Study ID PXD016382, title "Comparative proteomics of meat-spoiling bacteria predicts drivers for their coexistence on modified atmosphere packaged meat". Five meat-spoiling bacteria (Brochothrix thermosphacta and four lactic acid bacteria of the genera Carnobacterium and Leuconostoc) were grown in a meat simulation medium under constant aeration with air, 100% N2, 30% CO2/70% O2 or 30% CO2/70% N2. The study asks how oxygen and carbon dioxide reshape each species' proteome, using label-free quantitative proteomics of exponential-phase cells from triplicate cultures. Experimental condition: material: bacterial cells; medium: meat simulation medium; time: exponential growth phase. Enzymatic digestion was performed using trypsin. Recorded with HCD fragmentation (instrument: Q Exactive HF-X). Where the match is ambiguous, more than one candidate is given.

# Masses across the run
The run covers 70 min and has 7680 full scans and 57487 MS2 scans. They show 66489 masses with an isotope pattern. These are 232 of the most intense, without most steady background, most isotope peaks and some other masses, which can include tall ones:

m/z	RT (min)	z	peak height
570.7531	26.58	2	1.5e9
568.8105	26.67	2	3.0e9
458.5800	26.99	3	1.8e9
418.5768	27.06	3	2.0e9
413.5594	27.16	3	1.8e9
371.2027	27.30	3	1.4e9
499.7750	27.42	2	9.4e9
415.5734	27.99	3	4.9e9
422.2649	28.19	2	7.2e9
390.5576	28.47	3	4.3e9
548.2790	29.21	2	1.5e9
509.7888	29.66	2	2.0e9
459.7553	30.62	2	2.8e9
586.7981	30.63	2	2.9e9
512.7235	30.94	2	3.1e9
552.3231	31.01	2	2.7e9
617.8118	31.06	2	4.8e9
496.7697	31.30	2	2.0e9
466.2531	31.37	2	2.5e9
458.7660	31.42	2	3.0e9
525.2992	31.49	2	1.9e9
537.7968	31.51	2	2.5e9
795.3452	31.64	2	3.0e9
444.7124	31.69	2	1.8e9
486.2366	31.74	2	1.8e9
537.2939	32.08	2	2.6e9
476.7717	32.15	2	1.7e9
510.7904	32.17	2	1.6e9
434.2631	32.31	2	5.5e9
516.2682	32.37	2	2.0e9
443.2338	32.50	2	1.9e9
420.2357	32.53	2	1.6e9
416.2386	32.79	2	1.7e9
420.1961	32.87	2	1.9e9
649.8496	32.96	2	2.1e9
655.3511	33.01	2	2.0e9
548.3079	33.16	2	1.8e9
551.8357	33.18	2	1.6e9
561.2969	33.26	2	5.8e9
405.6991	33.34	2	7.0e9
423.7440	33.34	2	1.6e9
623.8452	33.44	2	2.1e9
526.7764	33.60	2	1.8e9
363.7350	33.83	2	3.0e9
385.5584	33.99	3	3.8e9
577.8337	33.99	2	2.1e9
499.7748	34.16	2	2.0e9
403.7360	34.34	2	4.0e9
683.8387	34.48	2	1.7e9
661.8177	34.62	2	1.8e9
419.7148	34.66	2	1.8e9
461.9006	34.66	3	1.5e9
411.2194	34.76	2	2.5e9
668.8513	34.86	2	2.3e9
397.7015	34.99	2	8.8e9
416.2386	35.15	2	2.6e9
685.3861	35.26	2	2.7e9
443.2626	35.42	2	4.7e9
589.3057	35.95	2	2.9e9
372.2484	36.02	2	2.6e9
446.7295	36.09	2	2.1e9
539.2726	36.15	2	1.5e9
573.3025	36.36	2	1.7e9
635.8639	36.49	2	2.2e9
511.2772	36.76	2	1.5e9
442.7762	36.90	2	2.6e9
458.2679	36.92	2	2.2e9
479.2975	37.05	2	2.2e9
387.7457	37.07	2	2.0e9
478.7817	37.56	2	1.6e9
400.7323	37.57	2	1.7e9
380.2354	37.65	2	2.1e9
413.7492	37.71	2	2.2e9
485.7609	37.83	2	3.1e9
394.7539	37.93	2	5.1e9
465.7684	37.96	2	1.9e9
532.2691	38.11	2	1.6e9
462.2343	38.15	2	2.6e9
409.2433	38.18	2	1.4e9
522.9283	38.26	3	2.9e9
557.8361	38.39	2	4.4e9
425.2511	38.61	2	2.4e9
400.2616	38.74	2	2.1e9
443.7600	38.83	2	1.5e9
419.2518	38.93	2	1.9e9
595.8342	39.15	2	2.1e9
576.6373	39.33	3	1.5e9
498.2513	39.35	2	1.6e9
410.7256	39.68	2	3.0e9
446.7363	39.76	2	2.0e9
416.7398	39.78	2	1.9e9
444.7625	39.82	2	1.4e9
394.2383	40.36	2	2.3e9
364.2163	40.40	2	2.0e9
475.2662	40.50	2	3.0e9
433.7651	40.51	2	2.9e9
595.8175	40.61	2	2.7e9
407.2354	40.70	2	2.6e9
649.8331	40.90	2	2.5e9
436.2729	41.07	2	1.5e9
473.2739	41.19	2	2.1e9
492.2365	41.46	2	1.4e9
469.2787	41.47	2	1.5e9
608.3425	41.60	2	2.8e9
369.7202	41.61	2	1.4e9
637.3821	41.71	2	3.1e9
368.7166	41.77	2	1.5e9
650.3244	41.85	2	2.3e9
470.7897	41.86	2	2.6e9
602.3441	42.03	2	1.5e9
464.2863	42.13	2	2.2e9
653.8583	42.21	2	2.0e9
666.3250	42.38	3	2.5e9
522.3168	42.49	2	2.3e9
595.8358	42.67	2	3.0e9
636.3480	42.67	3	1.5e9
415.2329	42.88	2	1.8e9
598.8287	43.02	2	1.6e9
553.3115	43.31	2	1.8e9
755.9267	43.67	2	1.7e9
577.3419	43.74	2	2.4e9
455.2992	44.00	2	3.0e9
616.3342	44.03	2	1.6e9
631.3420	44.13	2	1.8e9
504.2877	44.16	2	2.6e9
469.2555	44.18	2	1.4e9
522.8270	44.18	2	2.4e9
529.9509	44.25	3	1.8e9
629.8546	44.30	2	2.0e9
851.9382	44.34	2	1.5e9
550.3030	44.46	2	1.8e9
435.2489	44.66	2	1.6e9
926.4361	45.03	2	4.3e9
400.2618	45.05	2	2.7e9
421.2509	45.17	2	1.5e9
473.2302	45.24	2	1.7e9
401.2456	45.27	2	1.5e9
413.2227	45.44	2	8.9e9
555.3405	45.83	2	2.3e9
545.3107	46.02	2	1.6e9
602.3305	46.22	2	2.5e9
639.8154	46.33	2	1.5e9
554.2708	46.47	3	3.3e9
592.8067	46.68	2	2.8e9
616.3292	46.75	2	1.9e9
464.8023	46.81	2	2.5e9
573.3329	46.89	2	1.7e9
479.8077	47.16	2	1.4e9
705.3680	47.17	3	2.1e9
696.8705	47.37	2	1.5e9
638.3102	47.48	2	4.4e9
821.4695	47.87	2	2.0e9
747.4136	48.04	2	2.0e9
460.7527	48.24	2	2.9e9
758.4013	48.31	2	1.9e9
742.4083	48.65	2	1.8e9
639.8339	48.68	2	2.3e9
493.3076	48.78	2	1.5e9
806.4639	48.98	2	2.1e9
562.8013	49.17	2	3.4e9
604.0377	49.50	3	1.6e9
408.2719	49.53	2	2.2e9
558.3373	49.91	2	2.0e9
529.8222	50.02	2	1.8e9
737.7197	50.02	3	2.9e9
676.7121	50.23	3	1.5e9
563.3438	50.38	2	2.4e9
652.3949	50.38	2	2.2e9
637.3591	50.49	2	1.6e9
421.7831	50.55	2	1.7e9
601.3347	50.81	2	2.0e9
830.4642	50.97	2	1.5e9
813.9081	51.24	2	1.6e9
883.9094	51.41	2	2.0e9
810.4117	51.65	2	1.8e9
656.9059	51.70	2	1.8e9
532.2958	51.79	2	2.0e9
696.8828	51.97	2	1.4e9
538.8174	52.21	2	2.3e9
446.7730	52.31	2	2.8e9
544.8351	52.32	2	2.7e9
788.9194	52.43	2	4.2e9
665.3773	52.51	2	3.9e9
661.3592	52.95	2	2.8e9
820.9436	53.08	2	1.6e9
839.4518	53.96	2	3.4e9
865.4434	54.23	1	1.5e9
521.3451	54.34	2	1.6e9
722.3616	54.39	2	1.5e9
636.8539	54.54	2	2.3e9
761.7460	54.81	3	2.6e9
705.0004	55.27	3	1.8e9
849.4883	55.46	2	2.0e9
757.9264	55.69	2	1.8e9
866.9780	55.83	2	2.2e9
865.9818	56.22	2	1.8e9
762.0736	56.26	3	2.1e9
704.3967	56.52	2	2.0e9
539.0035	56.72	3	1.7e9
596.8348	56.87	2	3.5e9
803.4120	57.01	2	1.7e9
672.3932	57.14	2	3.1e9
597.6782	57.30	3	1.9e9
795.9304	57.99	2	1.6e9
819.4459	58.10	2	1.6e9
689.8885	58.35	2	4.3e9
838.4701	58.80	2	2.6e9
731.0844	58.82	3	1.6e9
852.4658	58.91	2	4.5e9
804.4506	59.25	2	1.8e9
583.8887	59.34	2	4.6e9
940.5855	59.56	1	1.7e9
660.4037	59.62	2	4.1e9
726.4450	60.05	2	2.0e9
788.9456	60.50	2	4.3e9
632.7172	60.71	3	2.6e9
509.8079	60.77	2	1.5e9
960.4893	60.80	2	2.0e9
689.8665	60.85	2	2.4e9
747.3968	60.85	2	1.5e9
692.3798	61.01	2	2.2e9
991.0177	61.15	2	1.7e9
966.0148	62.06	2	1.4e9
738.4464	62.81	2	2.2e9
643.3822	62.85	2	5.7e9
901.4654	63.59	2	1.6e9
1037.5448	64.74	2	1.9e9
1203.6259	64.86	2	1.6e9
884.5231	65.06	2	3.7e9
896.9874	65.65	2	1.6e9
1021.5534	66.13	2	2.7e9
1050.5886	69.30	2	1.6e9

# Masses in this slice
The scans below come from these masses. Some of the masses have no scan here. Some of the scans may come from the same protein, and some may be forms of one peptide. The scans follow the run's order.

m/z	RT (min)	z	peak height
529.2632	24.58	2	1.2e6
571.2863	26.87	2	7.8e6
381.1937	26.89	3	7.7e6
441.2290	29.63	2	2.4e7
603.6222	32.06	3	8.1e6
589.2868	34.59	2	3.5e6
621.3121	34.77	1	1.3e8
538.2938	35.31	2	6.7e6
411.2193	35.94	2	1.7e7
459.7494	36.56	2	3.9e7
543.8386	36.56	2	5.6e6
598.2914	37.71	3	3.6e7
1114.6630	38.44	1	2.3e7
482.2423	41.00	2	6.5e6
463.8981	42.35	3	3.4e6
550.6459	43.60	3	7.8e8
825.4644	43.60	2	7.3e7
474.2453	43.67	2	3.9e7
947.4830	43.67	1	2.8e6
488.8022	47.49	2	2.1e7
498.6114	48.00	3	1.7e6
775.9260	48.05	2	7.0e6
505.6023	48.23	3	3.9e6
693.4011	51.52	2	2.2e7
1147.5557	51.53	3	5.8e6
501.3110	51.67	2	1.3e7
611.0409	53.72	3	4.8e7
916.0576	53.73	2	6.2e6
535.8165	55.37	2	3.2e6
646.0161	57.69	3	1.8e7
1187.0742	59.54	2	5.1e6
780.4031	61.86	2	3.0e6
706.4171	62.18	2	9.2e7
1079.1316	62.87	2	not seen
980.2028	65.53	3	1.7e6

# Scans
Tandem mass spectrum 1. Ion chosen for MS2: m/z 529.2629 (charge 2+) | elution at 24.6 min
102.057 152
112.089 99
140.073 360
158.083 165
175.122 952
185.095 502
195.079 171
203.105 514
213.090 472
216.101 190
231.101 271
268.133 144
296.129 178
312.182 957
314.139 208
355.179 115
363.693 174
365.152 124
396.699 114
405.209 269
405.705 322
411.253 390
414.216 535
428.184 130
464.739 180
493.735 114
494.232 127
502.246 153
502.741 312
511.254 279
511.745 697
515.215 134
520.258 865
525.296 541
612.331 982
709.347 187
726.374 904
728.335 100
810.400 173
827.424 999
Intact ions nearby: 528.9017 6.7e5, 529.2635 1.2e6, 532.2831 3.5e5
Sequence: ETTNSNVHR
Probability correct: 99%
Lower-ranked matches: n/a
Source protein: Cysteine desulfurase (sufS, A0A1D2JWC2)
Ion assignments: 102.06 [a1] | 112.09 [imm. R-NH3] | 175.12 [y1] | 203.11 [a2] | 213.09 [b2-H2O] | 216.10 [internal TN] | 231.10 [b2] | 312.18 [y2] | 314.14 [b3-H2O] | 355.18 [y6-NH3++] | 363.69 [y6++] | 405.21 [y7-H2O++] | 405.71 [y7-NH3++] | 411.25 [y3] | 414.22 [y7++] | 428.18 [b4-H2O] | 464.74 [y8++] | 515.22 [b5-H2O] | 520.26 [precursor-H2O++] | 525.30 [y4] | 612.33 [y5] | 709.35 [y6-NH3] | 726.37 [y6] | 728.34 [b7-H2O] | 810.40 [y7-NH3] | 827.42 [y7]

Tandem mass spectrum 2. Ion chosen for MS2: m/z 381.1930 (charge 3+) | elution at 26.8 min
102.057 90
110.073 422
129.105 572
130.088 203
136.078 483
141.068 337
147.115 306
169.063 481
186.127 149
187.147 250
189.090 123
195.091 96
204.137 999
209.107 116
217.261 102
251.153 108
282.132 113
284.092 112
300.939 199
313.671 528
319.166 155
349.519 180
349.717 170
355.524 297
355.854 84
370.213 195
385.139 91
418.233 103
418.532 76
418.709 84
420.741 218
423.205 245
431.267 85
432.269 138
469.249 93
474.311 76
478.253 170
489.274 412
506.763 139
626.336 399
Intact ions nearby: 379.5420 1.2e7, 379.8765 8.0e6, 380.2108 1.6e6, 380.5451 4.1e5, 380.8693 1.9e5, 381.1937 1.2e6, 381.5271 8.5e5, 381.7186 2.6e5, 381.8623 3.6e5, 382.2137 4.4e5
Sequence: EGDTIHAVDGK
Probability correct: 99%
Lower-ranked matches: n/a
Source protein: endopeptidase La (BTBSAS_30090, A0A1D2LHV6)
Ion assignments: 102.06 [a1] | 110.07 [imm. H] | 129.11 [y1-H2O] | 130.09 [y1-NH3] | 147.12 [y1] | 169.06 [b2-H2O] | 186.13 [y2-H2O] | 204.14 [y2] | 209.11 [internal HA] | 251.15 [internal IH] | 284.09 [b3-H2O] | 313.67 [y6++] | 319.17 [y3] | 370.21 [y7++] | 385.14 [b4-H2O] | 418.23 [y4] | 420.74 [y8++] | 423.21 [internal HAVD] | 469.25 [y9-H2O++] | 478.25 [y9++] | 489.27 [y5] | 506.76 [y10++] | 626.34 [y6]

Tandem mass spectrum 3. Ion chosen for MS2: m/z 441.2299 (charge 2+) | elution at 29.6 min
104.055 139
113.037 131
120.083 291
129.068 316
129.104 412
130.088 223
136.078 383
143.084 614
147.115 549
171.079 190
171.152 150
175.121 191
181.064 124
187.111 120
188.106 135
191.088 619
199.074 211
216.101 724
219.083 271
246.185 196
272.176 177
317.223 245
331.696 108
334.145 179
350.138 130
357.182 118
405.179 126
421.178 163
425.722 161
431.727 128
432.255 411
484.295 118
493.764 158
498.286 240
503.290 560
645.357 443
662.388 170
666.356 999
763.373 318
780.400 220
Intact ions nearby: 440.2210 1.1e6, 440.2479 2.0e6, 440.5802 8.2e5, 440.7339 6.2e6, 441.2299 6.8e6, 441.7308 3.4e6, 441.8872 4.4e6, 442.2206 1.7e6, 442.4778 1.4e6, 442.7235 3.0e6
Sequence: TNYADAVK
Probability correct: 99%
Lower-ranked matches: n/a
Source protein: endopeptidase La (BTBSAS_30090, A0A1D2LHV6)
Ion assignments: 129.10 [y1-H2O] | 130.09 [y1-NH3] | 136.08 [imm. Y] | 147.12 [y1] | 188.11 [a2] | 199.07 [b2-NH3] | 216.10 [b2] | 246.19 [y2] | 317.22 [y3] | 350.14 [internal YAD] | 357.18 [internal ADAV] | 421.18 [internal YADA] | 432.26 [y4] | 503.29 [y5] | 666.36 [y6] | 763.37 [y7-NH3] | 780.40 [y7]

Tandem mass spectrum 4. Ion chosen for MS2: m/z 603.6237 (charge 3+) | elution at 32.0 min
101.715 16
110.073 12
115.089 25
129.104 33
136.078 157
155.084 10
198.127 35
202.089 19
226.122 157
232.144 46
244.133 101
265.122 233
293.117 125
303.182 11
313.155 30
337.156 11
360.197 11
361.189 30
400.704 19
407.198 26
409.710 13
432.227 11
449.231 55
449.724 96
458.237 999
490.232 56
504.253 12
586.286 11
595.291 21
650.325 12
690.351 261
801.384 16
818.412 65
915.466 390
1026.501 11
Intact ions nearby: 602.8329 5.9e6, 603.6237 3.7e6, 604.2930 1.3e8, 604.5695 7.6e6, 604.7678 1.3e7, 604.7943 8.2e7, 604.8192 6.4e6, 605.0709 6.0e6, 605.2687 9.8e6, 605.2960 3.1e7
Sequence: GVHTLGSQATDM[Oxidation]YEGAR
Probability correct: 60%
Lower-ranked matches: other (40%)
Source protein: Cysteine desulfurase (sufS, A0A1D2JWC2), if the peptide is right
Ion assignments: 110.07 [imm. H] | 129.10 [a2] | 136.08 [imm. Y] | 303.18 [y3] | 432.23 [y4] | 595.29 [y5]

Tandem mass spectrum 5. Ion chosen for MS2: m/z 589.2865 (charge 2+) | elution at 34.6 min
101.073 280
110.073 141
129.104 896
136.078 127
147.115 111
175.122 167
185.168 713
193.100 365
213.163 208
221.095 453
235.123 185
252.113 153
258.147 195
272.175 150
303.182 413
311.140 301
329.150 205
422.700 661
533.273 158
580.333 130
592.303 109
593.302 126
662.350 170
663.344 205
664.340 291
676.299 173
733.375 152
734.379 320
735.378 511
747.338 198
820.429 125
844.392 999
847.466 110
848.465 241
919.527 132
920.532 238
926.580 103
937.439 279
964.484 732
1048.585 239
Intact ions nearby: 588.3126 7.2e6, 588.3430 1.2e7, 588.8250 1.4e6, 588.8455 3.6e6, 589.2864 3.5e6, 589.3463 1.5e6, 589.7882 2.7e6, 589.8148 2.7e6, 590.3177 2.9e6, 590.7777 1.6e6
Sequence: GYLPAEEDQR
Probability correct: 99%
Lower-ranked matches: n/a
Source protein: 1-deoxy-D-xylulose-5-phosphate synthase (dxs, A0A2X0QWQ0)
Ion assignments: 101.07 [imm. Q] | 136.08 [imm. Y] | 175.12 [y1] | 193.10 [a2] | 221.10 [b2] | 303.18 [y2] | 422.70 [y7++] | 676.30 [y5] | 747.34 [y6] | 844.39 [y7]

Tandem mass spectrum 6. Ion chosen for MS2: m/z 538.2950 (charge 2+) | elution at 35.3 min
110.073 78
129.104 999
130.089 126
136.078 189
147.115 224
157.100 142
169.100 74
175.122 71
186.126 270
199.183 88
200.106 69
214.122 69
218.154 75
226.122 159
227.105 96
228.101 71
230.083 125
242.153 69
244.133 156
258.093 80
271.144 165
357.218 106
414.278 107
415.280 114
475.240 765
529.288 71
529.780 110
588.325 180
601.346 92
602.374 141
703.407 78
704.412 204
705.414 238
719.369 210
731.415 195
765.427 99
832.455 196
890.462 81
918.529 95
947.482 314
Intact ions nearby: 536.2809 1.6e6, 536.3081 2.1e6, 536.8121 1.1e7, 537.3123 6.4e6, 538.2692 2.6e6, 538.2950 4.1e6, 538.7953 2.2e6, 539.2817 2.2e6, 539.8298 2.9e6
Sequence: KDIMLPC[Carbamidomethyl]AK
Probability correct: 99%
Lower-ranked matches: n/a
Source protein: 3-deoxy-D-arabino-heptulosonate 7-phosphate synthase chorismate mutase-isozyme 3 (aroX, A0A1D2KA86)
Ion assignments: 129.10 [y1-H2O] | 130.09 [y1-NH3] | 147.12 [y1] | 218.15 [y2] | 226.12 [b2-H2O] | 227.11 [b2-NH3] | 244.13 [b2] | 258.09 [internal PC[Carbamidomethyl]] | 357.22 [b3] | 475.24 [y4] | 529.29 [precursor-H2O++] | 529.78 [precursor-NH3++] | 588.33 [y5] | 601.35 [b5] | 719.37 [y6] | 832.46 [y7] | 947.48 [y8]

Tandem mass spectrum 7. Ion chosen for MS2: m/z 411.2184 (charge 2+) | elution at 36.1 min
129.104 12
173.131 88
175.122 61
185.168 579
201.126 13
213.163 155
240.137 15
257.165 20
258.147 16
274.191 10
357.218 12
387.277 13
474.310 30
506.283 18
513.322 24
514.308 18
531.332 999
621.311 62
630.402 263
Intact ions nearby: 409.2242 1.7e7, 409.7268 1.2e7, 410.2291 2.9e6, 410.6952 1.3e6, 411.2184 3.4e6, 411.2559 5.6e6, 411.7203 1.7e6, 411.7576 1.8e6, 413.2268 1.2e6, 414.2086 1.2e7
Sequence: TVDSLMR
Probability correct: 90%
Lower-ranked matches: n/a
Source protein: Small ribosomal subunit protein uS10 (rpsJ, A0A1D2KGY6)
Ion assignments: 173.13 [a2] | 175.12 [y1] | 201.13 [b2] | 506.28 [y4] | 621.31 [y5]

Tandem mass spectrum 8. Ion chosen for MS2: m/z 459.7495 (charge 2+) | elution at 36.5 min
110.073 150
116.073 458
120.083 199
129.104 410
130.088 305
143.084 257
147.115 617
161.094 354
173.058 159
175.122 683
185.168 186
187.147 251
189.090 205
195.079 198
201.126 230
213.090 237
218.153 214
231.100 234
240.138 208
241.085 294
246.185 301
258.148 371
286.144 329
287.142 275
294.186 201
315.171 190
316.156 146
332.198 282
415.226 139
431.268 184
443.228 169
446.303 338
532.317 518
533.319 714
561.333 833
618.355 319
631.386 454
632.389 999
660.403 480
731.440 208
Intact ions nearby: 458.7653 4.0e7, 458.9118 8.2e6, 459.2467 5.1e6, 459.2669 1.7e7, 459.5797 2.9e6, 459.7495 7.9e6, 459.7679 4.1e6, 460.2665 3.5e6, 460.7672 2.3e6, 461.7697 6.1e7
Sequence: EEVDSLVK
Probability correct: 99%
Lower-ranked matches: n/a
Source protein: Cysteine desulfurase (sufS, A0A1D2JWC2)
Ion assignments: 129.10 [y1-H2O] | 130.09 [y1-NH3] | 147.12 [y1] | 231.10 [a2] | 241.09 [b2-H2O] | 246.19 [y2] | 316.16 [internal DSL] | 415.23 [internal VDSL] | 446.30 [y4] | 561.33 [y5] | 660.40 [y6]

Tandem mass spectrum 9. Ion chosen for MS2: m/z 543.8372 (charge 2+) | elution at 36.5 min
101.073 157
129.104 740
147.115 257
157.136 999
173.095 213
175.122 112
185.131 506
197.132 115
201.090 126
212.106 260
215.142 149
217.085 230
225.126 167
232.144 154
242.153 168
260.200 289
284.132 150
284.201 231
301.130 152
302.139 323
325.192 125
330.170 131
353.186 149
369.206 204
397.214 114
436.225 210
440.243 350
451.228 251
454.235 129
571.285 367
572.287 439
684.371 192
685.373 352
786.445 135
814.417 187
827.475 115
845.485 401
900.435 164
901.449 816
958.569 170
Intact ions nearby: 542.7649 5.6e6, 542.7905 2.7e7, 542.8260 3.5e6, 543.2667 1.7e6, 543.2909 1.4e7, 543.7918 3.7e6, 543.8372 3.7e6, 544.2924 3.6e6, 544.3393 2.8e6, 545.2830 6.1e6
Sequence: KLSGVNVEIK
Probability correct: 90%
Lower-ranked matches: n/a
Source protein: Peptide ABC transporter substrate-binding protein (CNY62_04355, A0A1D2LU74)
Ion assignments: 129.10 [y1-H2O] | 147.12 [y1] | 260.20 [y2] | 827.48 [b8] | 845.49 [y8] | 958.57 [y9]

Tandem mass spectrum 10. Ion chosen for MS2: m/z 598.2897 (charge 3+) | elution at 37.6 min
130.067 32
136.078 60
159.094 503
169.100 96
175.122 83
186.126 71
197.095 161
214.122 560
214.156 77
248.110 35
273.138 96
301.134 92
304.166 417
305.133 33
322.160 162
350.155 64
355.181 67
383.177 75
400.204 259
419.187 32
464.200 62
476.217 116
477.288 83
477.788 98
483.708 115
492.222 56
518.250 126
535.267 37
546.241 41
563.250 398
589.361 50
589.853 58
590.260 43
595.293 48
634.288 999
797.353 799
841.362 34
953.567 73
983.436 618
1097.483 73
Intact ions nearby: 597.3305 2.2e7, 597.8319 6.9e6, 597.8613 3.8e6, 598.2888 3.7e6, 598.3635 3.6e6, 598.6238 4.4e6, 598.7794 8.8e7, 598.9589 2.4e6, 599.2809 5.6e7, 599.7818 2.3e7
Sequence: GVHTLGSQATDMYEGAR
Probability correct: 60%
Lower-ranked matches: other (40%)
Source protein: Cysteine desulfurase (sufS, A0A1D2JWC2), if the peptide is right
Ion assignments: 136.08 [imm. Y] | 175.12 [y1] | 595.29 [y5] | 841.36 [y7]

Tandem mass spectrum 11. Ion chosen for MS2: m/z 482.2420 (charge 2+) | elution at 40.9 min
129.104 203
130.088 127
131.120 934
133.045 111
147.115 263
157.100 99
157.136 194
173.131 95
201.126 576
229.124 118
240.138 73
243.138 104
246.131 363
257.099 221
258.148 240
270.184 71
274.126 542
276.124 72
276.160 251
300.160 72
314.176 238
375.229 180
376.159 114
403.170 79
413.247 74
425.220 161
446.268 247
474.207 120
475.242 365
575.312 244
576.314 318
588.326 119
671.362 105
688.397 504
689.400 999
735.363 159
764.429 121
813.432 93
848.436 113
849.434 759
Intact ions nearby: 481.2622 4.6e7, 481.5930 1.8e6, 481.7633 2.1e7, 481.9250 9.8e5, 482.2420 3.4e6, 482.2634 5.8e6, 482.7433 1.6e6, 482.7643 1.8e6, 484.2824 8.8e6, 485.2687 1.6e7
Compared with scan 6, the neutral mass is about 112.11 Da lighter. Shared peaks include that scan's y1, y4 and y5.
Sequence: DIM[Oxidation]LPC[Carbamidomethyl]AK
Probability correct: 99%
Lower-ranked matches: n/a
Source protein: 3-deoxy-D-arabino-heptulosonate 7-phosphate synthase chorismate mutase-isozyme 3 (aroX, A0A1D2KA86)
Ion assignments: 129.10 [y1-H2O] | 130.09 [y1-NH3] | 133.05 [imm. C(cam)] | 147.12 [y1] | 201.13 [a2] | 229.12 [b2] | 376.16 [b3] | 475.24 [y4] | 588.33 [y5] | 671.36 [y6-CH4SO] | 735.36 [y6]

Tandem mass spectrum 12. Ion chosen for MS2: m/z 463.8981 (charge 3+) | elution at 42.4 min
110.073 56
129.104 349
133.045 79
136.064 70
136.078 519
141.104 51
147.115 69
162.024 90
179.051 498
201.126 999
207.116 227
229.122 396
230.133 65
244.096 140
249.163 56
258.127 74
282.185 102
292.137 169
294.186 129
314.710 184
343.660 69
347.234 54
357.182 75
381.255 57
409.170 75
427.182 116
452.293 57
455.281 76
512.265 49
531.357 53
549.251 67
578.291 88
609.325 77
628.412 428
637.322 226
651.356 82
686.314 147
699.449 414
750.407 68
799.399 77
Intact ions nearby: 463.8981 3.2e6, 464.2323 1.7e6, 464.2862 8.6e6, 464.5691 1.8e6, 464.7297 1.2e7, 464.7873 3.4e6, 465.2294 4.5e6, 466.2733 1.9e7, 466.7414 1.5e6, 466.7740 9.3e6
Sequence: AYDQLIHDVC[Carbamidomethyl]R
Probability correct: 90%
Lower-ranked matches: n/a
Source protein: 1-deoxy-D-xylulose-5-phosphate synthase (dxs, A0A2X0QWQ0)
Ion assignments: 110.07 [imm. H] | 133.05 [imm. C(cam)] | 136.08 [imm. Y] | 207.12 [a2] | 343.66 [y5++] | 512.27 [y8-NH3++] | 549.25 [y4] | 578.29 [y9++] | 686.31 [y5] | 799.40 [y6]

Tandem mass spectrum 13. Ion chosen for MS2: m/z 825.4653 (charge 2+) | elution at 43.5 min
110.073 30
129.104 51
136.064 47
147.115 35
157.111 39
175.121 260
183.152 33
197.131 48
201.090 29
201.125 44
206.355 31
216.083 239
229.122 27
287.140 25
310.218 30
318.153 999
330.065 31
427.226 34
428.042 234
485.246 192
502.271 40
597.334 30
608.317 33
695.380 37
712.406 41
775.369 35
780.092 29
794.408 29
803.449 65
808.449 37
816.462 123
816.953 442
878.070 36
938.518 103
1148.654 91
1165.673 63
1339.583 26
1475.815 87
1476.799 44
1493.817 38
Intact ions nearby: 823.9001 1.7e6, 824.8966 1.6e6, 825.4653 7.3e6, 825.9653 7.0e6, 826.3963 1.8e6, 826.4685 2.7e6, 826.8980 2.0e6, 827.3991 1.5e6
Sequence: RAGAEVSGPIPLPTER
Probability correct: 90%
Lower-ranked matches: n/a
Source protein: Small ribosomal subunit protein uS10 (rpsJ, A0A1D2KGY6)
Ion assignments: 157.11 [y1-H2O] | 175.12 [y1] | 201.09 [internal AE] | 201.13 [internal EV-CO] | 229.12 [internal EV] | 287.14 [y2-NH3] | 485.25 [b5] | 502.27 [y4] | 597.33 [y5-H2O] | 695.38 [y6-NH3] | 712.41 [y6] | 816.46 [precursor-H2O++] | 816.95 [precursor-NH3++] | 938.52 [b10] | 1148.65 [b12] | 1165.67 [y11] | 1475.82 [b15] | 1476.80 [y15-NH3] | 1493.82 [y15]

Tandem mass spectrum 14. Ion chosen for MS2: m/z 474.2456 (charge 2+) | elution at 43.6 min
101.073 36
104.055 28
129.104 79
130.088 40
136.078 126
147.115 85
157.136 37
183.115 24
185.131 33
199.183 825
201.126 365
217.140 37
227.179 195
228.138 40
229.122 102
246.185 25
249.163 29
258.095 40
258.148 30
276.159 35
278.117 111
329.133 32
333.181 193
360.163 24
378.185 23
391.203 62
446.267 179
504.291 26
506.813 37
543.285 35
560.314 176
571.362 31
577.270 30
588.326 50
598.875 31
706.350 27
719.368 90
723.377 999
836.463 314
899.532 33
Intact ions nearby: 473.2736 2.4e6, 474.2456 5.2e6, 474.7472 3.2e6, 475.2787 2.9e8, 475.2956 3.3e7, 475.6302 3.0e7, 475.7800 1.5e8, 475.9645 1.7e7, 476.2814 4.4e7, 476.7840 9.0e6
Compared with scan 11, the neutral mass is about 15.99 Da lighter. The peaks in common include that scan's b2, y1 and y5. Shifted by that mass: scan 11's b3 to 360.16, y6 to 719.37.
Sequence: DIMLPC[Carbamidomethyl]AK
Probability correct: 95%
Lower-ranked matches: n/a
Source protein: 3-deoxy-D-arabino-heptulosonate 7-phosphate synthase chorismate mutase-isozyme 3 (aroX, A0A1D2KA86)
Ion assignments: 104.06 [imm. M] | 129.10 [y1-H2O] | 130.09 [y1-NH3] | 147.12 [y1] | 201.13 [a2] | 229.12 [b2] | 360.16 [b3] | 378.19 [y3] | 588.33 [y5] | 719.37 [y6]

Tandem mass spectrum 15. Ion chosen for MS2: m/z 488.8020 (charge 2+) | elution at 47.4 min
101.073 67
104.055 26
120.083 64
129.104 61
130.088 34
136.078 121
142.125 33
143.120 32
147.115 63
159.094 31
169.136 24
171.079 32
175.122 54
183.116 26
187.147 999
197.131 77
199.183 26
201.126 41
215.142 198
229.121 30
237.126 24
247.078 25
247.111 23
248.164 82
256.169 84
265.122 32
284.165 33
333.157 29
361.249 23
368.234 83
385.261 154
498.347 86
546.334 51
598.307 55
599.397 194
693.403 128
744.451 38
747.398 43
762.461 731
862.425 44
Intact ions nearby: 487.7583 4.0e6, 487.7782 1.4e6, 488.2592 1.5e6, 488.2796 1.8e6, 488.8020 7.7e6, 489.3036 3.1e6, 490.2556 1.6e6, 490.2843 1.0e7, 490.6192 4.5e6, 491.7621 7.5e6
Sequence: TIYTIPIR
Probability correct: 99%
Lower-ranked matches: n/a
Source protein: Peptide ABC transporter substrate-binding protein (CNY62_04355, A0A1D2LU74)
Ion assignments: 136.08 [imm. Y] | 175.12 [y1] | 187.15 [a2] | 197.13 [b2-H2O] | 215.14 [b2] | 237.13 [internal YT-CO] | 247.11 [internal YT-H2O] | 265.12 [internal YT] | 368.23 [y3-NH3] | 385.26 [y3] | 498.35 [y4] | 599.40 [y5] | 744.45 [y6-H2O] | 762.46 [y6]

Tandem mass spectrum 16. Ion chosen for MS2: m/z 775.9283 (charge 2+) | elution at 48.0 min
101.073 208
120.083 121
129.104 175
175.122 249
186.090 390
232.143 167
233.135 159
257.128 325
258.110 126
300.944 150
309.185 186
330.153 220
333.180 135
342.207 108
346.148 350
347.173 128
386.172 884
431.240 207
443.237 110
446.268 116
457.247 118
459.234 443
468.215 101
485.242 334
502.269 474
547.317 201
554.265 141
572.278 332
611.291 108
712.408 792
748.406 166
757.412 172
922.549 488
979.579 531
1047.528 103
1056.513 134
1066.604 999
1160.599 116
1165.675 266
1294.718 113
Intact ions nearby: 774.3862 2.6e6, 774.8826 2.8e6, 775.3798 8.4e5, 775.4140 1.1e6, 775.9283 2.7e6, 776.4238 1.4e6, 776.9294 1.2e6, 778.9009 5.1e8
Compared with scan 13, this peptide measures about 99.07 Da lighter. The peaks in common include scan 13's y1, y4, y6 and y11. Shifted by that mass: scan 13's b5 to 386.17 (b4 here).
Sequence: [Carbamidomethyl]-AGAEVSGPIPLPTER
Probability correct: 65%
Lower-ranked matches: other (35%)
Source protein: Small ribosomal subunit protein uS10 (rpsJ, A0A1D2KGY6), if the peptide is right
Ion assignments: 101.07 [a1] | 175.12 [y1] | 186.09 [b2] | 257.13 [b3] | 258.11 [internal GAE] | 386.17 [b4] | 457.25 [a5] | 485.24 [b5] | 502.27 [y4] | 554.27 [b6-H2O] | 572.28 [b6] | 611.29 [b7-H2O] | 712.41 [y6] | 922.55 [y8] | 979.58 [y9] | 1066.60 [y10] | 1165.68 [y11] | 1294.72 [y12]

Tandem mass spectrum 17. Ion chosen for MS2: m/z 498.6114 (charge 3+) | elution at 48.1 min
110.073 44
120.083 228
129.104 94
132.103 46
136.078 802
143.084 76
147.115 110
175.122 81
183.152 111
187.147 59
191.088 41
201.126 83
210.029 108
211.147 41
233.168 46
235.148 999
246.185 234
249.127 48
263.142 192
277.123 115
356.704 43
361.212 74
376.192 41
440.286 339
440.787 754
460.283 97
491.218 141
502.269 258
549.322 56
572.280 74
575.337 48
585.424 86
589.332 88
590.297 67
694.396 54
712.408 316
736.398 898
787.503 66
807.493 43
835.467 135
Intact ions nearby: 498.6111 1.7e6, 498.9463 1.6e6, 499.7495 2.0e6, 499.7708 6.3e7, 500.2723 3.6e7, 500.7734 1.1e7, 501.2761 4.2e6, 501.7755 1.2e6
Compared with scan 13, this peptide measures about 156.10 Da lighter. The peaks in common include scan 13's y1, y4 and y6.
Sequence: AGAEVSGPIPLPTER
Probability correct: 60%
Lower-ranked matches: other (40%)
Source protein: Small ribosomal subunit protein uS10 (rpsJ, A0A1D2KGY6), if the peptide is right
Ion assignments: 175.12 [y1] | 356.70 [y6++] | 502.27 [y4] | 694.40 [y6-H2O] | 712.41 [y6]

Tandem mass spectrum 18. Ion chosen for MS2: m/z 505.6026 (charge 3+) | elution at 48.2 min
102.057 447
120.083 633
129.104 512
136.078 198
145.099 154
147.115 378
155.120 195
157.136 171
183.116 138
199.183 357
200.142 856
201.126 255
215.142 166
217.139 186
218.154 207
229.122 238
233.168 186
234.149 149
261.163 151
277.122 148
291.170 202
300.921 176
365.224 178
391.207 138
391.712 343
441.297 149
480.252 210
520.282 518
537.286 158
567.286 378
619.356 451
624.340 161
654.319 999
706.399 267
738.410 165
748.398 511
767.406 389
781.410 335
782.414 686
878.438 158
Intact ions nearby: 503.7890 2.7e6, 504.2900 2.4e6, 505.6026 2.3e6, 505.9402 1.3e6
Sequence: KLDYVELSSDFAK
Probability correct: 99%
Lower-ranked matches: n/a
Source protein: Peptide ABC transporter substrate-binding protein (CNY62_04355, A0A1D2LU74)
Ion assignments: 102.06 [imm. E] | 120.08 [imm. F] | 129.10 [y1-H2O] | 136.08 [imm. Y] | 147.12 [y1] | 183.12 [y3++] | 200.14 [y2-H2O] | 201.13 [y2-NH3] | 218.15 [y2] | 229.12 [internal LD] | 365.22 [y3] | 480.25 [y4] | 520.28 [b4] | 567.29 [y5] | 619.36 [b5] | 654.32 [y6] | 748.40 [b6] | 767.41 [y7] | 878.44 [y8-H2O]

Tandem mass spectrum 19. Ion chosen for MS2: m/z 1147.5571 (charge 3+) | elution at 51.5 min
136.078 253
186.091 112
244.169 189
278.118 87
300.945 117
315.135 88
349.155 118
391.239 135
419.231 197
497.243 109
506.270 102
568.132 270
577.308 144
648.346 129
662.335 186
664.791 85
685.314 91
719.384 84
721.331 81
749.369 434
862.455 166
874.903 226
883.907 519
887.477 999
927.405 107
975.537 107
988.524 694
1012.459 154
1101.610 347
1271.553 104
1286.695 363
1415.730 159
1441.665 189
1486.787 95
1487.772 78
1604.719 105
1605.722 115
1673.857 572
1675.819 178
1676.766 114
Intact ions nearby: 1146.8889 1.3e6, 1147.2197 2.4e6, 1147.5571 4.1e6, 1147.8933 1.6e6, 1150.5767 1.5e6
Sequence: SSMEHLNQTNEGLYAYNAEGQLTPAAAADFPK picked at isotope +2
Probability correct: 99%
Lower-ranked matches: n/a
Source protein: Peptide ABC transporter substrate-binding protein (CNY62_04355, A0A1D2LU74)
Ion assignments: 136.08 [imm. Y] | 186.09 [internal NA] | 244.17 [y2] | 278.12 [a3] | 315.14 [internal NAE] | 349.16 [internal AYN] | 391.24 [y3] | 497.24 [internal PAAAAD] | 506.27 [y4] | 577.31 [y5] | 648.35 [y6] | 664.79 [b12++] | 685.31 [b6] | 719.38 [y7] | 721.33 [b13++] | 887.48 [y9] | 927.41 [b8] | 988.52 [y10] | 1012.46 [b18++] | 1101.61 [y11] | 1271.55 [b11] | 1286.70 [y13] | 1415.73 [y14] | 1441.67 [b13] | 1486.79 [y15] | 1604.72 [b14] | 1605.72 [b14 isotope]

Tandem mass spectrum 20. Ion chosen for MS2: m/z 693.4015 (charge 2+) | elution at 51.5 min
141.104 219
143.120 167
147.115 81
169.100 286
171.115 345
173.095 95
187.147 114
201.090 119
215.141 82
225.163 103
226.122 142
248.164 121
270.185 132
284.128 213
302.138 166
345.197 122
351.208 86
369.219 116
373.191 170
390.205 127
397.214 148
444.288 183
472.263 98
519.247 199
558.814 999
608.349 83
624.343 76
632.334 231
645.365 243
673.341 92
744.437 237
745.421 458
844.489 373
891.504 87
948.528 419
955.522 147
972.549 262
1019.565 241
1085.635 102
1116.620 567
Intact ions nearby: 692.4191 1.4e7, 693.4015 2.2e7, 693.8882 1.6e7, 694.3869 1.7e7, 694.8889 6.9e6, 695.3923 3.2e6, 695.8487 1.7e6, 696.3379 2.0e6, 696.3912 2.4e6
Sequence: GLVPAGFVSNPVTK
Probability correct: 99%
Lower-ranked matches: n/a
Source protein: Peptide ABC transporter substrate-binding protein (CNY62_04355, A0A1D2LU74)
Ion assignments: 141.10 [internal PA-CO] | 143.12 [a2] | 147.12 [y1] | 169.10 [internal PA] | 171.12 [b2] | 226.12 [internal PAG] | 248.16 [y2] | 270.19 [b3] | 373.19 [internal PAGF] | 444.29 [y4] | 472.26 [internal PAGFV] | 558.81 [y11++] | 608.35 [y12++] | 645.37 [y6] | 744.44 [y7] | 891.50 [y8] | 948.53 [y9] | 1019.57 [y10] | 1116.62 [y11]
Further peaks fit a co-eluting peptide: EATLQVLIENEK, 2+, precursor 693.89. Ions: 201.09 [b2] | 302.14 [b3] | 390.21 [y3] | 519.25 [y4] | 632.33 [y5] | 745.42 [y6] | 844.49 [y7] | 972.55 [y8] | 1085.64 [y9]

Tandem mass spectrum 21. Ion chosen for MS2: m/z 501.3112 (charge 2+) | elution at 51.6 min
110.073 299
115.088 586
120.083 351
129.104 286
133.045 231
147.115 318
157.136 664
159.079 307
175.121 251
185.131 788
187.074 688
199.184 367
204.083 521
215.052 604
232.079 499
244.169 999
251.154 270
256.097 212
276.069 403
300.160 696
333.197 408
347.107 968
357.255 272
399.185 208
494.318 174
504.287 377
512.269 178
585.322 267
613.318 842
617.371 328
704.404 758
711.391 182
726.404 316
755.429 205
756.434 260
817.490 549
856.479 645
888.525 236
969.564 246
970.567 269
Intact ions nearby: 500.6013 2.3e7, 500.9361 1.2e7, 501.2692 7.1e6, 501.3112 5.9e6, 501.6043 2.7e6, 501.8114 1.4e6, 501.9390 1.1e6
Sequence: LALSLTIDR
Probability correct: 99%
Lower-ranked matches: n/a
Source protein: Peptide ABC transporter substrate-binding protein (CNY62_04355, A0A1D2LU74)
Ion assignments: 157.14 [a2] | 175.12 [y1] | 185.13 [b2] | 504.29 [y4] | 617.37 [y5] | 704.40 [y6] | 817.49 [y7] | 888.53 [y8]
Further peaks fit a co-eluting peptide: AC[Carbamidomethyl]DALITNFHLPK, 3+, precursor 500.60. Ions: 147.12 [y1] | 232.08 [b2] | 244.17 [y2] | 347.11 [b3] | 357.26 [y3] | 494.32 [y4] | 755.43 [y6] | 856.48 [y7] | 969.56 [y8]

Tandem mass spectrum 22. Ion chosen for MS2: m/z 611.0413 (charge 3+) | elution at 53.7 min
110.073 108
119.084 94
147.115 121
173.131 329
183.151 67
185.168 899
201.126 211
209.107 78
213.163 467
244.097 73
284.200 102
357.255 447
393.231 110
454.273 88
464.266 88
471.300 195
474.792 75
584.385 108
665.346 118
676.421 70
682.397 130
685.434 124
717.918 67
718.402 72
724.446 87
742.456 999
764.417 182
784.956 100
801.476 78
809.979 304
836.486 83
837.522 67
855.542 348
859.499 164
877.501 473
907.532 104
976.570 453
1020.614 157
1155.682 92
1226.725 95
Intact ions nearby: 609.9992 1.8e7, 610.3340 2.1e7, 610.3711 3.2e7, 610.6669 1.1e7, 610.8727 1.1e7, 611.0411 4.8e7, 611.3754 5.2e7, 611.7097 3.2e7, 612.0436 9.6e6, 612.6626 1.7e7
Sequence: IVALAHASNVLGTINPIK
Probability correct: 99%
Lower-ranked matches: n/a
Source protein: Cysteine desulfurase (sufS, A0A1D2JWC2)
Ion assignments: 110.07 [imm. H] | 147.12 [y1] | 185.17 [a2] | 209.11 [internal AH] | 213.16 [b2] | 284.20 [b3] | 357.26 [y3] | 393.23 [internal ALAH] | 454.27 [y4-NH3] | 471.30 [y4] | 584.39 [y5] | 676.42 [b7] | 682.40 [y13++] | 685.43 [y6] | 717.92 [y14++] | 724.45 [y7-H2O] | 742.46 [y7] | 809.98 [y16++] | 855.54 [y8] | 877.50 [b9] | 976.57 [b10] | 1155.68 [y11] | 1226.73 [y12]

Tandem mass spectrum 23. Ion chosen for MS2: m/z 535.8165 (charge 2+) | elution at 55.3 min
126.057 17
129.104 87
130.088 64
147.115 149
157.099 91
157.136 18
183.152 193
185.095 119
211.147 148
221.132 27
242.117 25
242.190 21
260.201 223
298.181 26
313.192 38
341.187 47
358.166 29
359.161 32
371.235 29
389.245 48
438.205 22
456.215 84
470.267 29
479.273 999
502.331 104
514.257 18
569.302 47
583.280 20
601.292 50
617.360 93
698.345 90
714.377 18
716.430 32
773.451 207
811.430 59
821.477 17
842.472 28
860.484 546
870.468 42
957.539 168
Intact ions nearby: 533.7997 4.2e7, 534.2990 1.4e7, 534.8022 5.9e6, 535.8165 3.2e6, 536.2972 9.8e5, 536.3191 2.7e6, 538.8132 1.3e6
Sequence: LPSGVDIEIK
Probability correct: 99%
Lower-ranked matches: n/a
Source protein: Small ribosomal subunit protein uS10 (rpsJ, A0A1D2KGY6)
Ion assignments: 129.10 [y1-H2O] | 130.09 [y1-NH3] | 147.12 [y1] | 157.10 [internal GV] | 183.15 [a2] | 185.10 [internal PS] | 211.15 [b2] | 242.12 [internal PSG] | 242.19 [y2-H2O] | 260.20 [y2] | 298.18 [b3] | 341.19 [internal PSGV] | 358.17 [internal DIE] | 359.16 [internal SGVD] | 371.24 [y3-H2O] | 389.25 [y3] | 456.22 [internal PSGVD] | 470.27 [y9-H2O++] | 479.27 [y9++] | 502.33 [y4] | 569.30 [b6] | 617.36 [y5] | 716.43 [y6] | 773.45 [y7] | 811.43 [b8] | 842.47 [y8-H2O] | 860.48 [y8] | 957.54 [y9]

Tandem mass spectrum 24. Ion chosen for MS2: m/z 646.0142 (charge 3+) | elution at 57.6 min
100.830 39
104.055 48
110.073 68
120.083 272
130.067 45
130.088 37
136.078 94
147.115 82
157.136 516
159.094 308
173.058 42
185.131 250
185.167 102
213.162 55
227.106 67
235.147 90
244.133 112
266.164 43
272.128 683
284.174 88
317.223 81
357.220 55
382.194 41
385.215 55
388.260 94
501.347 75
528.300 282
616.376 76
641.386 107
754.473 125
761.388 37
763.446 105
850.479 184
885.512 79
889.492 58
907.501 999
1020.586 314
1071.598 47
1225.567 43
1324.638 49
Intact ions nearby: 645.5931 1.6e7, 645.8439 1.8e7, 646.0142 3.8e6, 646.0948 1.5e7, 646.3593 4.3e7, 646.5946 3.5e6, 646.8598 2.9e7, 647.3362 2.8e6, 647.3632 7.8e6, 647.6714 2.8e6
Sequence: FGTDAEHILFNGPYIIK picked at isotope +1
Probability correct: 25%
Lower-ranked matches: FGTDAEHILFN[Deamidated]GPYIIK (5%); other (70%)
Deamidation and a 13C precursor both add about 1 Da.
Source protein: Peptide ABC transporter substrate-binding protein (CNY62_04355, A0A1D2LU74), if the peptide is right
Ion assignments under the best match: 110.07 [imm. H] | 120.08 [imm. F] | 130.09 [y1-NH3] | 136.08 [imm. Y] | 147.12 [y1] | 616.38 [y5-NH3]

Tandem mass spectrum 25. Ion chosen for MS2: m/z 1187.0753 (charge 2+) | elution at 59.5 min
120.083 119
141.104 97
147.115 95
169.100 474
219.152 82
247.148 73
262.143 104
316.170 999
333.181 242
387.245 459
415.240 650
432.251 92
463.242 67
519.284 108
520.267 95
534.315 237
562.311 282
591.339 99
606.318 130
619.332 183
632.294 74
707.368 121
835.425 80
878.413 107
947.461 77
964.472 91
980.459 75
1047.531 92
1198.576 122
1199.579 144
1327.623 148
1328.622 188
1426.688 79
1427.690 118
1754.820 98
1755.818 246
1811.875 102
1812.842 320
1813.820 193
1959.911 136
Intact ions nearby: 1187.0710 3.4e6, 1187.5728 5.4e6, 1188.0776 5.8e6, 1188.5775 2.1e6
Sequence: PAFVFGPC[Carbamidomethyl]AVESFEQTSSVADK
Probability correct: 99%
Lower-ranked matches: n/a
Source protein: 3-deoxy-D-arabino-heptulosonate 7-phosphate synthase chorismate mutase-isozyme 3 (aroX, A0A1D2KA86)
Ion assignments: 120.08 [imm. F] | 141.10 [a2] | 147.12 [y1] | 169.10 [b2] | 219.15 [internal FV-CO] | 247.15 [internal FV] | 262.14 [y2] | 316.17 [b3] | 333.18 [y3] | 387.25 [a4] | 415.24 [b4] | 432.25 [y4] | 519.28 [y5] | 534.32 [a5] | 562.31 [b5] | 591.34 [a6] | 606.32 [y6] | 619.33 [b6] | 707.37 [y7] | 835.43 [y8] | 947.46 [b9] | 964.47 [y9] | 1198.58 [y11] | 1199.58 [y11 isotope] | 1327.62 [y12] | 1328.62 [y12 isotope] | 1426.69 [y13] | 1427.69 [y13 isotope] | 1754.82 [y16]

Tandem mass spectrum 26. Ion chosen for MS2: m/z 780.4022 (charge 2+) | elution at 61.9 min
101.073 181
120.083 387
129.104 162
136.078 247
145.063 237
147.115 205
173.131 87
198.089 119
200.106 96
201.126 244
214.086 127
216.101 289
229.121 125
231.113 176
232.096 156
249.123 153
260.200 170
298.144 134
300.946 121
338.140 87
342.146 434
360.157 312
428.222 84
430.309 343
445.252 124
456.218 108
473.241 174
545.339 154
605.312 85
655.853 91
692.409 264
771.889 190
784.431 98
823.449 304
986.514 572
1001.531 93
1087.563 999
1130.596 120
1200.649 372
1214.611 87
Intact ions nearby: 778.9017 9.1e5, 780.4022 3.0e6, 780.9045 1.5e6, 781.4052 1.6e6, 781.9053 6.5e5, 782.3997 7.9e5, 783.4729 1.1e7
Sequence: SGSQLTYMFDGLLK
Probability correct: 99%
Lower-ranked matches: n/a
Source protein: Peptide ABC transporter substrate-binding protein (CNY62_04355, A0A1D2LU74)
Ion assignments: 101.07 [imm. Q] | 120.08 [imm. F] | 129.10 [y1-H2O] | 136.08 [imm. Y] | 145.06 [b2] | 147.12 [y1] | 198.09 [internal SQ-H2O] | 214.09 [b3-H2O] | 216.10 [internal SQ] | 232.10 [b3] | 260.20 [y2] | 342.15 [b4-H2O] | 360.16 [b4] | 430.31 [y4] | 456.22 [b5-NH3] | 473.24 [b5] | 545.34 [y5] | 655.85 [y11-H2O++] | 692.41 [y6] | 771.89 [precursor-NH3++] | 823.45 [y7] | 986.51 [y8] | 1087.56 [y9] | 1200.65 [y10]

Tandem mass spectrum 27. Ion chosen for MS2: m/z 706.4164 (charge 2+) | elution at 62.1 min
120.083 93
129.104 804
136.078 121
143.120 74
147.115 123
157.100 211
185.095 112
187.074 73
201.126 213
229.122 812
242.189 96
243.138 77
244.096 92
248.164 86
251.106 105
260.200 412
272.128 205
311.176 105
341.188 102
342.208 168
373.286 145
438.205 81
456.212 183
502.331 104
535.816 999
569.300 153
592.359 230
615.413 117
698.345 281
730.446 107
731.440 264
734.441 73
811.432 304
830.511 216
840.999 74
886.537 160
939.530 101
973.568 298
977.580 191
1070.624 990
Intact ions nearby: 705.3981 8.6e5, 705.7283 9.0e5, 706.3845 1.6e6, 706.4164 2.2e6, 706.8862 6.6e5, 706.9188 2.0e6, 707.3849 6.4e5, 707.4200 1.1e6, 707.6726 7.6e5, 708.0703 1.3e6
Sequence: LDLPSGVDIEIKL
Probability correct: 99%
Lower-ranked matches: n/a
Source protein: Small ribosomal subunit protein uS10 (rpsJ, A0A1D2KGY6)
Ion assignments: 185.10 [internal PS] | 201.13 [a2] | 229.12 [b2] | 242.19 [y2-H2O] | 243.14 [internal IE] | 260.20 [y2] | 341.19 [internal PSGV] | 342.21 [b3] | 373.29 [y3] | 456.21 [internal PSGVD] | 502.33 [y4] | 535.82 [y10++] | 569.30 [internal PSGVDI] | 592.36 [y11++] | 615.41 [y5] | 730.45 [y6] | 886.54 [y8] | 973.57 [y9] | 1070.62 [y10]
Further peaks fit a co-eluting peptide: GVDYFVSLEAALK, 2+, precursor 706.39. Ions: 147.12 [y1] | 157.10 [b2] | 272.13 [b3] | 731.44 [y7] | 830.51 [y8] | 977.58 [y9]

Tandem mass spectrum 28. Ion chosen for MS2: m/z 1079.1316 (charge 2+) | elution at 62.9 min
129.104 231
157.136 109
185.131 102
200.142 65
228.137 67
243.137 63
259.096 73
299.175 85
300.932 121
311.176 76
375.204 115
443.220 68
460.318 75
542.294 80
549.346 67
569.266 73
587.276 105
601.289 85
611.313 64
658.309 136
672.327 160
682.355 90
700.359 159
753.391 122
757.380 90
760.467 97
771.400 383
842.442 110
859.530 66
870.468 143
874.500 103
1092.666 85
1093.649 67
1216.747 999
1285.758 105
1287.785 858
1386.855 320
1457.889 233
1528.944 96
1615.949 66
Sequence: VAIEESAAVAPLFVNSVTVLK
Probability correct: 90%
Lower-ranked matches: n/a
Source protein: Peptide ABC transporter substrate-binding protein (CNY62_04355, A0A1D2LU74)
Ion assignments: 129.10 [y1-H2O] | 157.14 [internal AI-CO] | 185.13 [internal AI] | 243.14 [internal IE] | 259.10 [internal EE] | 443.22 [internal AIEE] | 460.32 [y4] | 542.29 [b5] | 611.31 [b6-H2O] | 682.36 [b7-H2O] | 700.36 [b7] | 753.39 [b8-H2O] | 760.47 [y7] | 771.40 [b8] | 859.53 [y8] | 870.47 [b9] | 1216.75 [y11] | 1287.79 [y12] | 1386.86 [y13] | 1457.89 [y14] | 1528.94 [y15] | 1615.95 [y16]

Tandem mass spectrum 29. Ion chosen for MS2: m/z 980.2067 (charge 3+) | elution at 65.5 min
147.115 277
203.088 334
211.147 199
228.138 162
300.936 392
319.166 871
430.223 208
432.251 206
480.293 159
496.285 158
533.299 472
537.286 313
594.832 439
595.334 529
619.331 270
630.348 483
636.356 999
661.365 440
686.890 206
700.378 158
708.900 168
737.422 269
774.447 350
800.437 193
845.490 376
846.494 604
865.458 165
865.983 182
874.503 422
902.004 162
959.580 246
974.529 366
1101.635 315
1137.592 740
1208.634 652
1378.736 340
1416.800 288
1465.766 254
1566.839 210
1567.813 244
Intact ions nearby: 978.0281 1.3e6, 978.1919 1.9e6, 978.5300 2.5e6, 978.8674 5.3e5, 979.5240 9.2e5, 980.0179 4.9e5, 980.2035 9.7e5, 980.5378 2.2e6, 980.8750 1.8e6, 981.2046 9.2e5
Sequence: QSHAIVPIIGDGALTSGLAYEALQTIGDK
Probability correct: 99%
Lower-ranked matches: n/a
Source protein: 1-deoxy-D-xylulose-5-phosphate synthase (dxs, A0A2X0QWQ0)
Ion assignments: 147.12 [y1] | 211.15 [internal PI] | 319.17 [y3] | 432.25 [y4] | 480.29 [b9++] | 496.29 [internal PIIGD] | 533.30 [y5] | 537.29 [b5] | 594.83 [b12++] | 595.33 [b12++ isotope] | 619.33 [b6-NH3] | 630.35 [b13++] | 636.36 [b6] | 661.37 [y12++] | 686.89 [b14++] | 737.42 [b15++] | 774.45 [y7] | 800.44 [b17-H2O++] | 845.49 [y8] | 846.49 [b8] | 865.98 [b18++] | 959.58 [b9] | 974.53 [y9] | 1137.59 [y10] | 1208.63 [y11] | 1378.74 [y13] | 1465.77 [y14] | 1566.84 [y15]

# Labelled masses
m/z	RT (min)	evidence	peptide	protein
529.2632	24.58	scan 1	ETTNSNVHR	sufS
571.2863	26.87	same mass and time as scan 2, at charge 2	EGDTIHAVDGK	endopeptidase La (A0A1D2LHV6)
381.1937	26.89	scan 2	EGDTIHAVDGK	endopeptidase La (A0A1D2LHV6)
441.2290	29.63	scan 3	TNYADAVK	endopeptidase La (A0A1D2LHV6)
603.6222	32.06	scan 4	GVHTLGSQATDM[Oxidation]YEGAR (uncertain)	sufS, if the peptide is right
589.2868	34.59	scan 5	GYLPAEEDQR	dxs
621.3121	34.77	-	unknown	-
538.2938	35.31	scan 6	KDIMLPC[Carbamidomethyl]AK	aroX
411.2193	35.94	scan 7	TVDSLMR	rpsJ
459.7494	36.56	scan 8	EEVDSLVK	sufS
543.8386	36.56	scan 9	KLSGVNVEIK	Peptide ABC transporter substrate-binding protein (A0A1D2LU74)
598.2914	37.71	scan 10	GVHTLGSQATDMYEGAR (uncertain)	sufS, if the peptide is right
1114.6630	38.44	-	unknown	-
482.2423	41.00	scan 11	DIM[Oxidation]LPC[Carbamidomethyl]AK	aroX
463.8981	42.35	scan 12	AYDQLIHDVC[Carbamidomethyl]R	dxs
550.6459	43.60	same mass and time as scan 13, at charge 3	RAGAEVSGPIPLPTER	rpsJ
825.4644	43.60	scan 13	RAGAEVSGPIPLPTER	rpsJ
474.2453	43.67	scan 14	DIMLPC[Carbamidomethyl]AK	aroX
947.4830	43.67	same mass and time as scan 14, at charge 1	DIMLPC[Carbamidomethyl]AK	aroX
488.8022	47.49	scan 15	TIYTIPIR	Peptide ABC transporter substrate-binding protein (A0A1D2LU74)
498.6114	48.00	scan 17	AGAEVSGPIPLPTER (uncertain)	rpsJ, if the peptide is right
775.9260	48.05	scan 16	[Carbamidomethyl]-AGAEVSGPIPLPTER (uncertain)	rpsJ, if the peptide is right
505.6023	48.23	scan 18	KLDYVELSSDFAK	Peptide ABC transporter substrate-binding protein (A0A1D2LU74)
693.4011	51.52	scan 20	GLVPAGFVSNPVTK	Peptide ABC transporter substrate-binding protein (A0A1D2LU74)
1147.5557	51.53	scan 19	SSMEHLNQTNEGLYAYNAEGQLTPAAAADFPK picked at isotope +2	Peptide ABC transporter substrate-binding protein (A0A1D2LU74)
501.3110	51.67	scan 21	LALSLTIDR	Peptide ABC transporter substrate-binding protein (A0A1D2LU74)
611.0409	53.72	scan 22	IVALAHASNVLGTINPIK	sufS
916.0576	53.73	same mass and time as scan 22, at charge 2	IVALAHASNVLGTINPIK	sufS
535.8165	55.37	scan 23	LPSGVDIEIK	rpsJ
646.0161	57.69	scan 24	FGTDAEHILFNGPYIIK picked at isotope +1 (only a guess)	Peptide ABC transporter substrate-binding protein (A0A1D2LU74), if the peptide is right
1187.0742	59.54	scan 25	PAFVFGPC[Carbamidomethyl]AVESFEQTSSVADK	aroX
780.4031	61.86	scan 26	SGSQLTYMFDGLLK	Peptide ABC transporter substrate-binding protein (A0A1D2LU74)
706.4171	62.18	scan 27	LDLPSGVDIEIKL	rpsJ
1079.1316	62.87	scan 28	VAIEESAAVAPLFVNSVTVLK	Peptide ABC transporter substrate-binding protein (A0A1D2LU74)
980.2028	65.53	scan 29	QSHAIVPIIGDGALTSGLAYEALQTIGDK	dxs

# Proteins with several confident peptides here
- Scans 1, 8 and 22: 3 peptides of Cysteine desulfurase (sufS, A0A1D2JWC2). These scans cover residues 46-54, 165-182 and 389-396 of its 410 residues. Scans 4 and 10 may belong here too.
- Scans 2 and 3: 2 peptides of endopeptidase La (BTBSAS_30090, A0A1D2LHV6). These scans cover residues 148-158 and 313-320 of its 352 residues.
- Scans 5, 12 and 29: 3 peptides of 1-deoxy-D-xylulose-5-phosphate synthase (dxs, A0A2X0QWQ0). These scans cover residues 135-163, 255-264 and 367-377 of its 595 residues.
- Scans 6, 11, 14 and 25: 3 peptides of 3-deoxy-D-arabino-heptulosonate 7-phosphate synthase chorismate mutase-isozyme 3 (aroX, A0A1D2KA86). These scans cover residues 119-140 and 301-309 of its 356 residues.
- Scans 7, 13, 23 and 27: 4 peptides of Small ribosomal subunit protein uS10 (rpsJ, A0A1D2KGY6). These scans cover residues 31-46 and 83-102 of its 102 residues. Scans 16 and 17 may belong here too.
- Scans 9, 15, 18, 19, 20, 21, 26 and 28: 8 peptides of Peptide ABC transporter substrate-binding protein (CNY62_04355, A0A1D2LU74). These scans cover residues 65-96, 102-109, 137-150, 273-285, 324-332, 349-362, 422-431 and 512-532 of its 556 residues. Scan 24 may belong here too.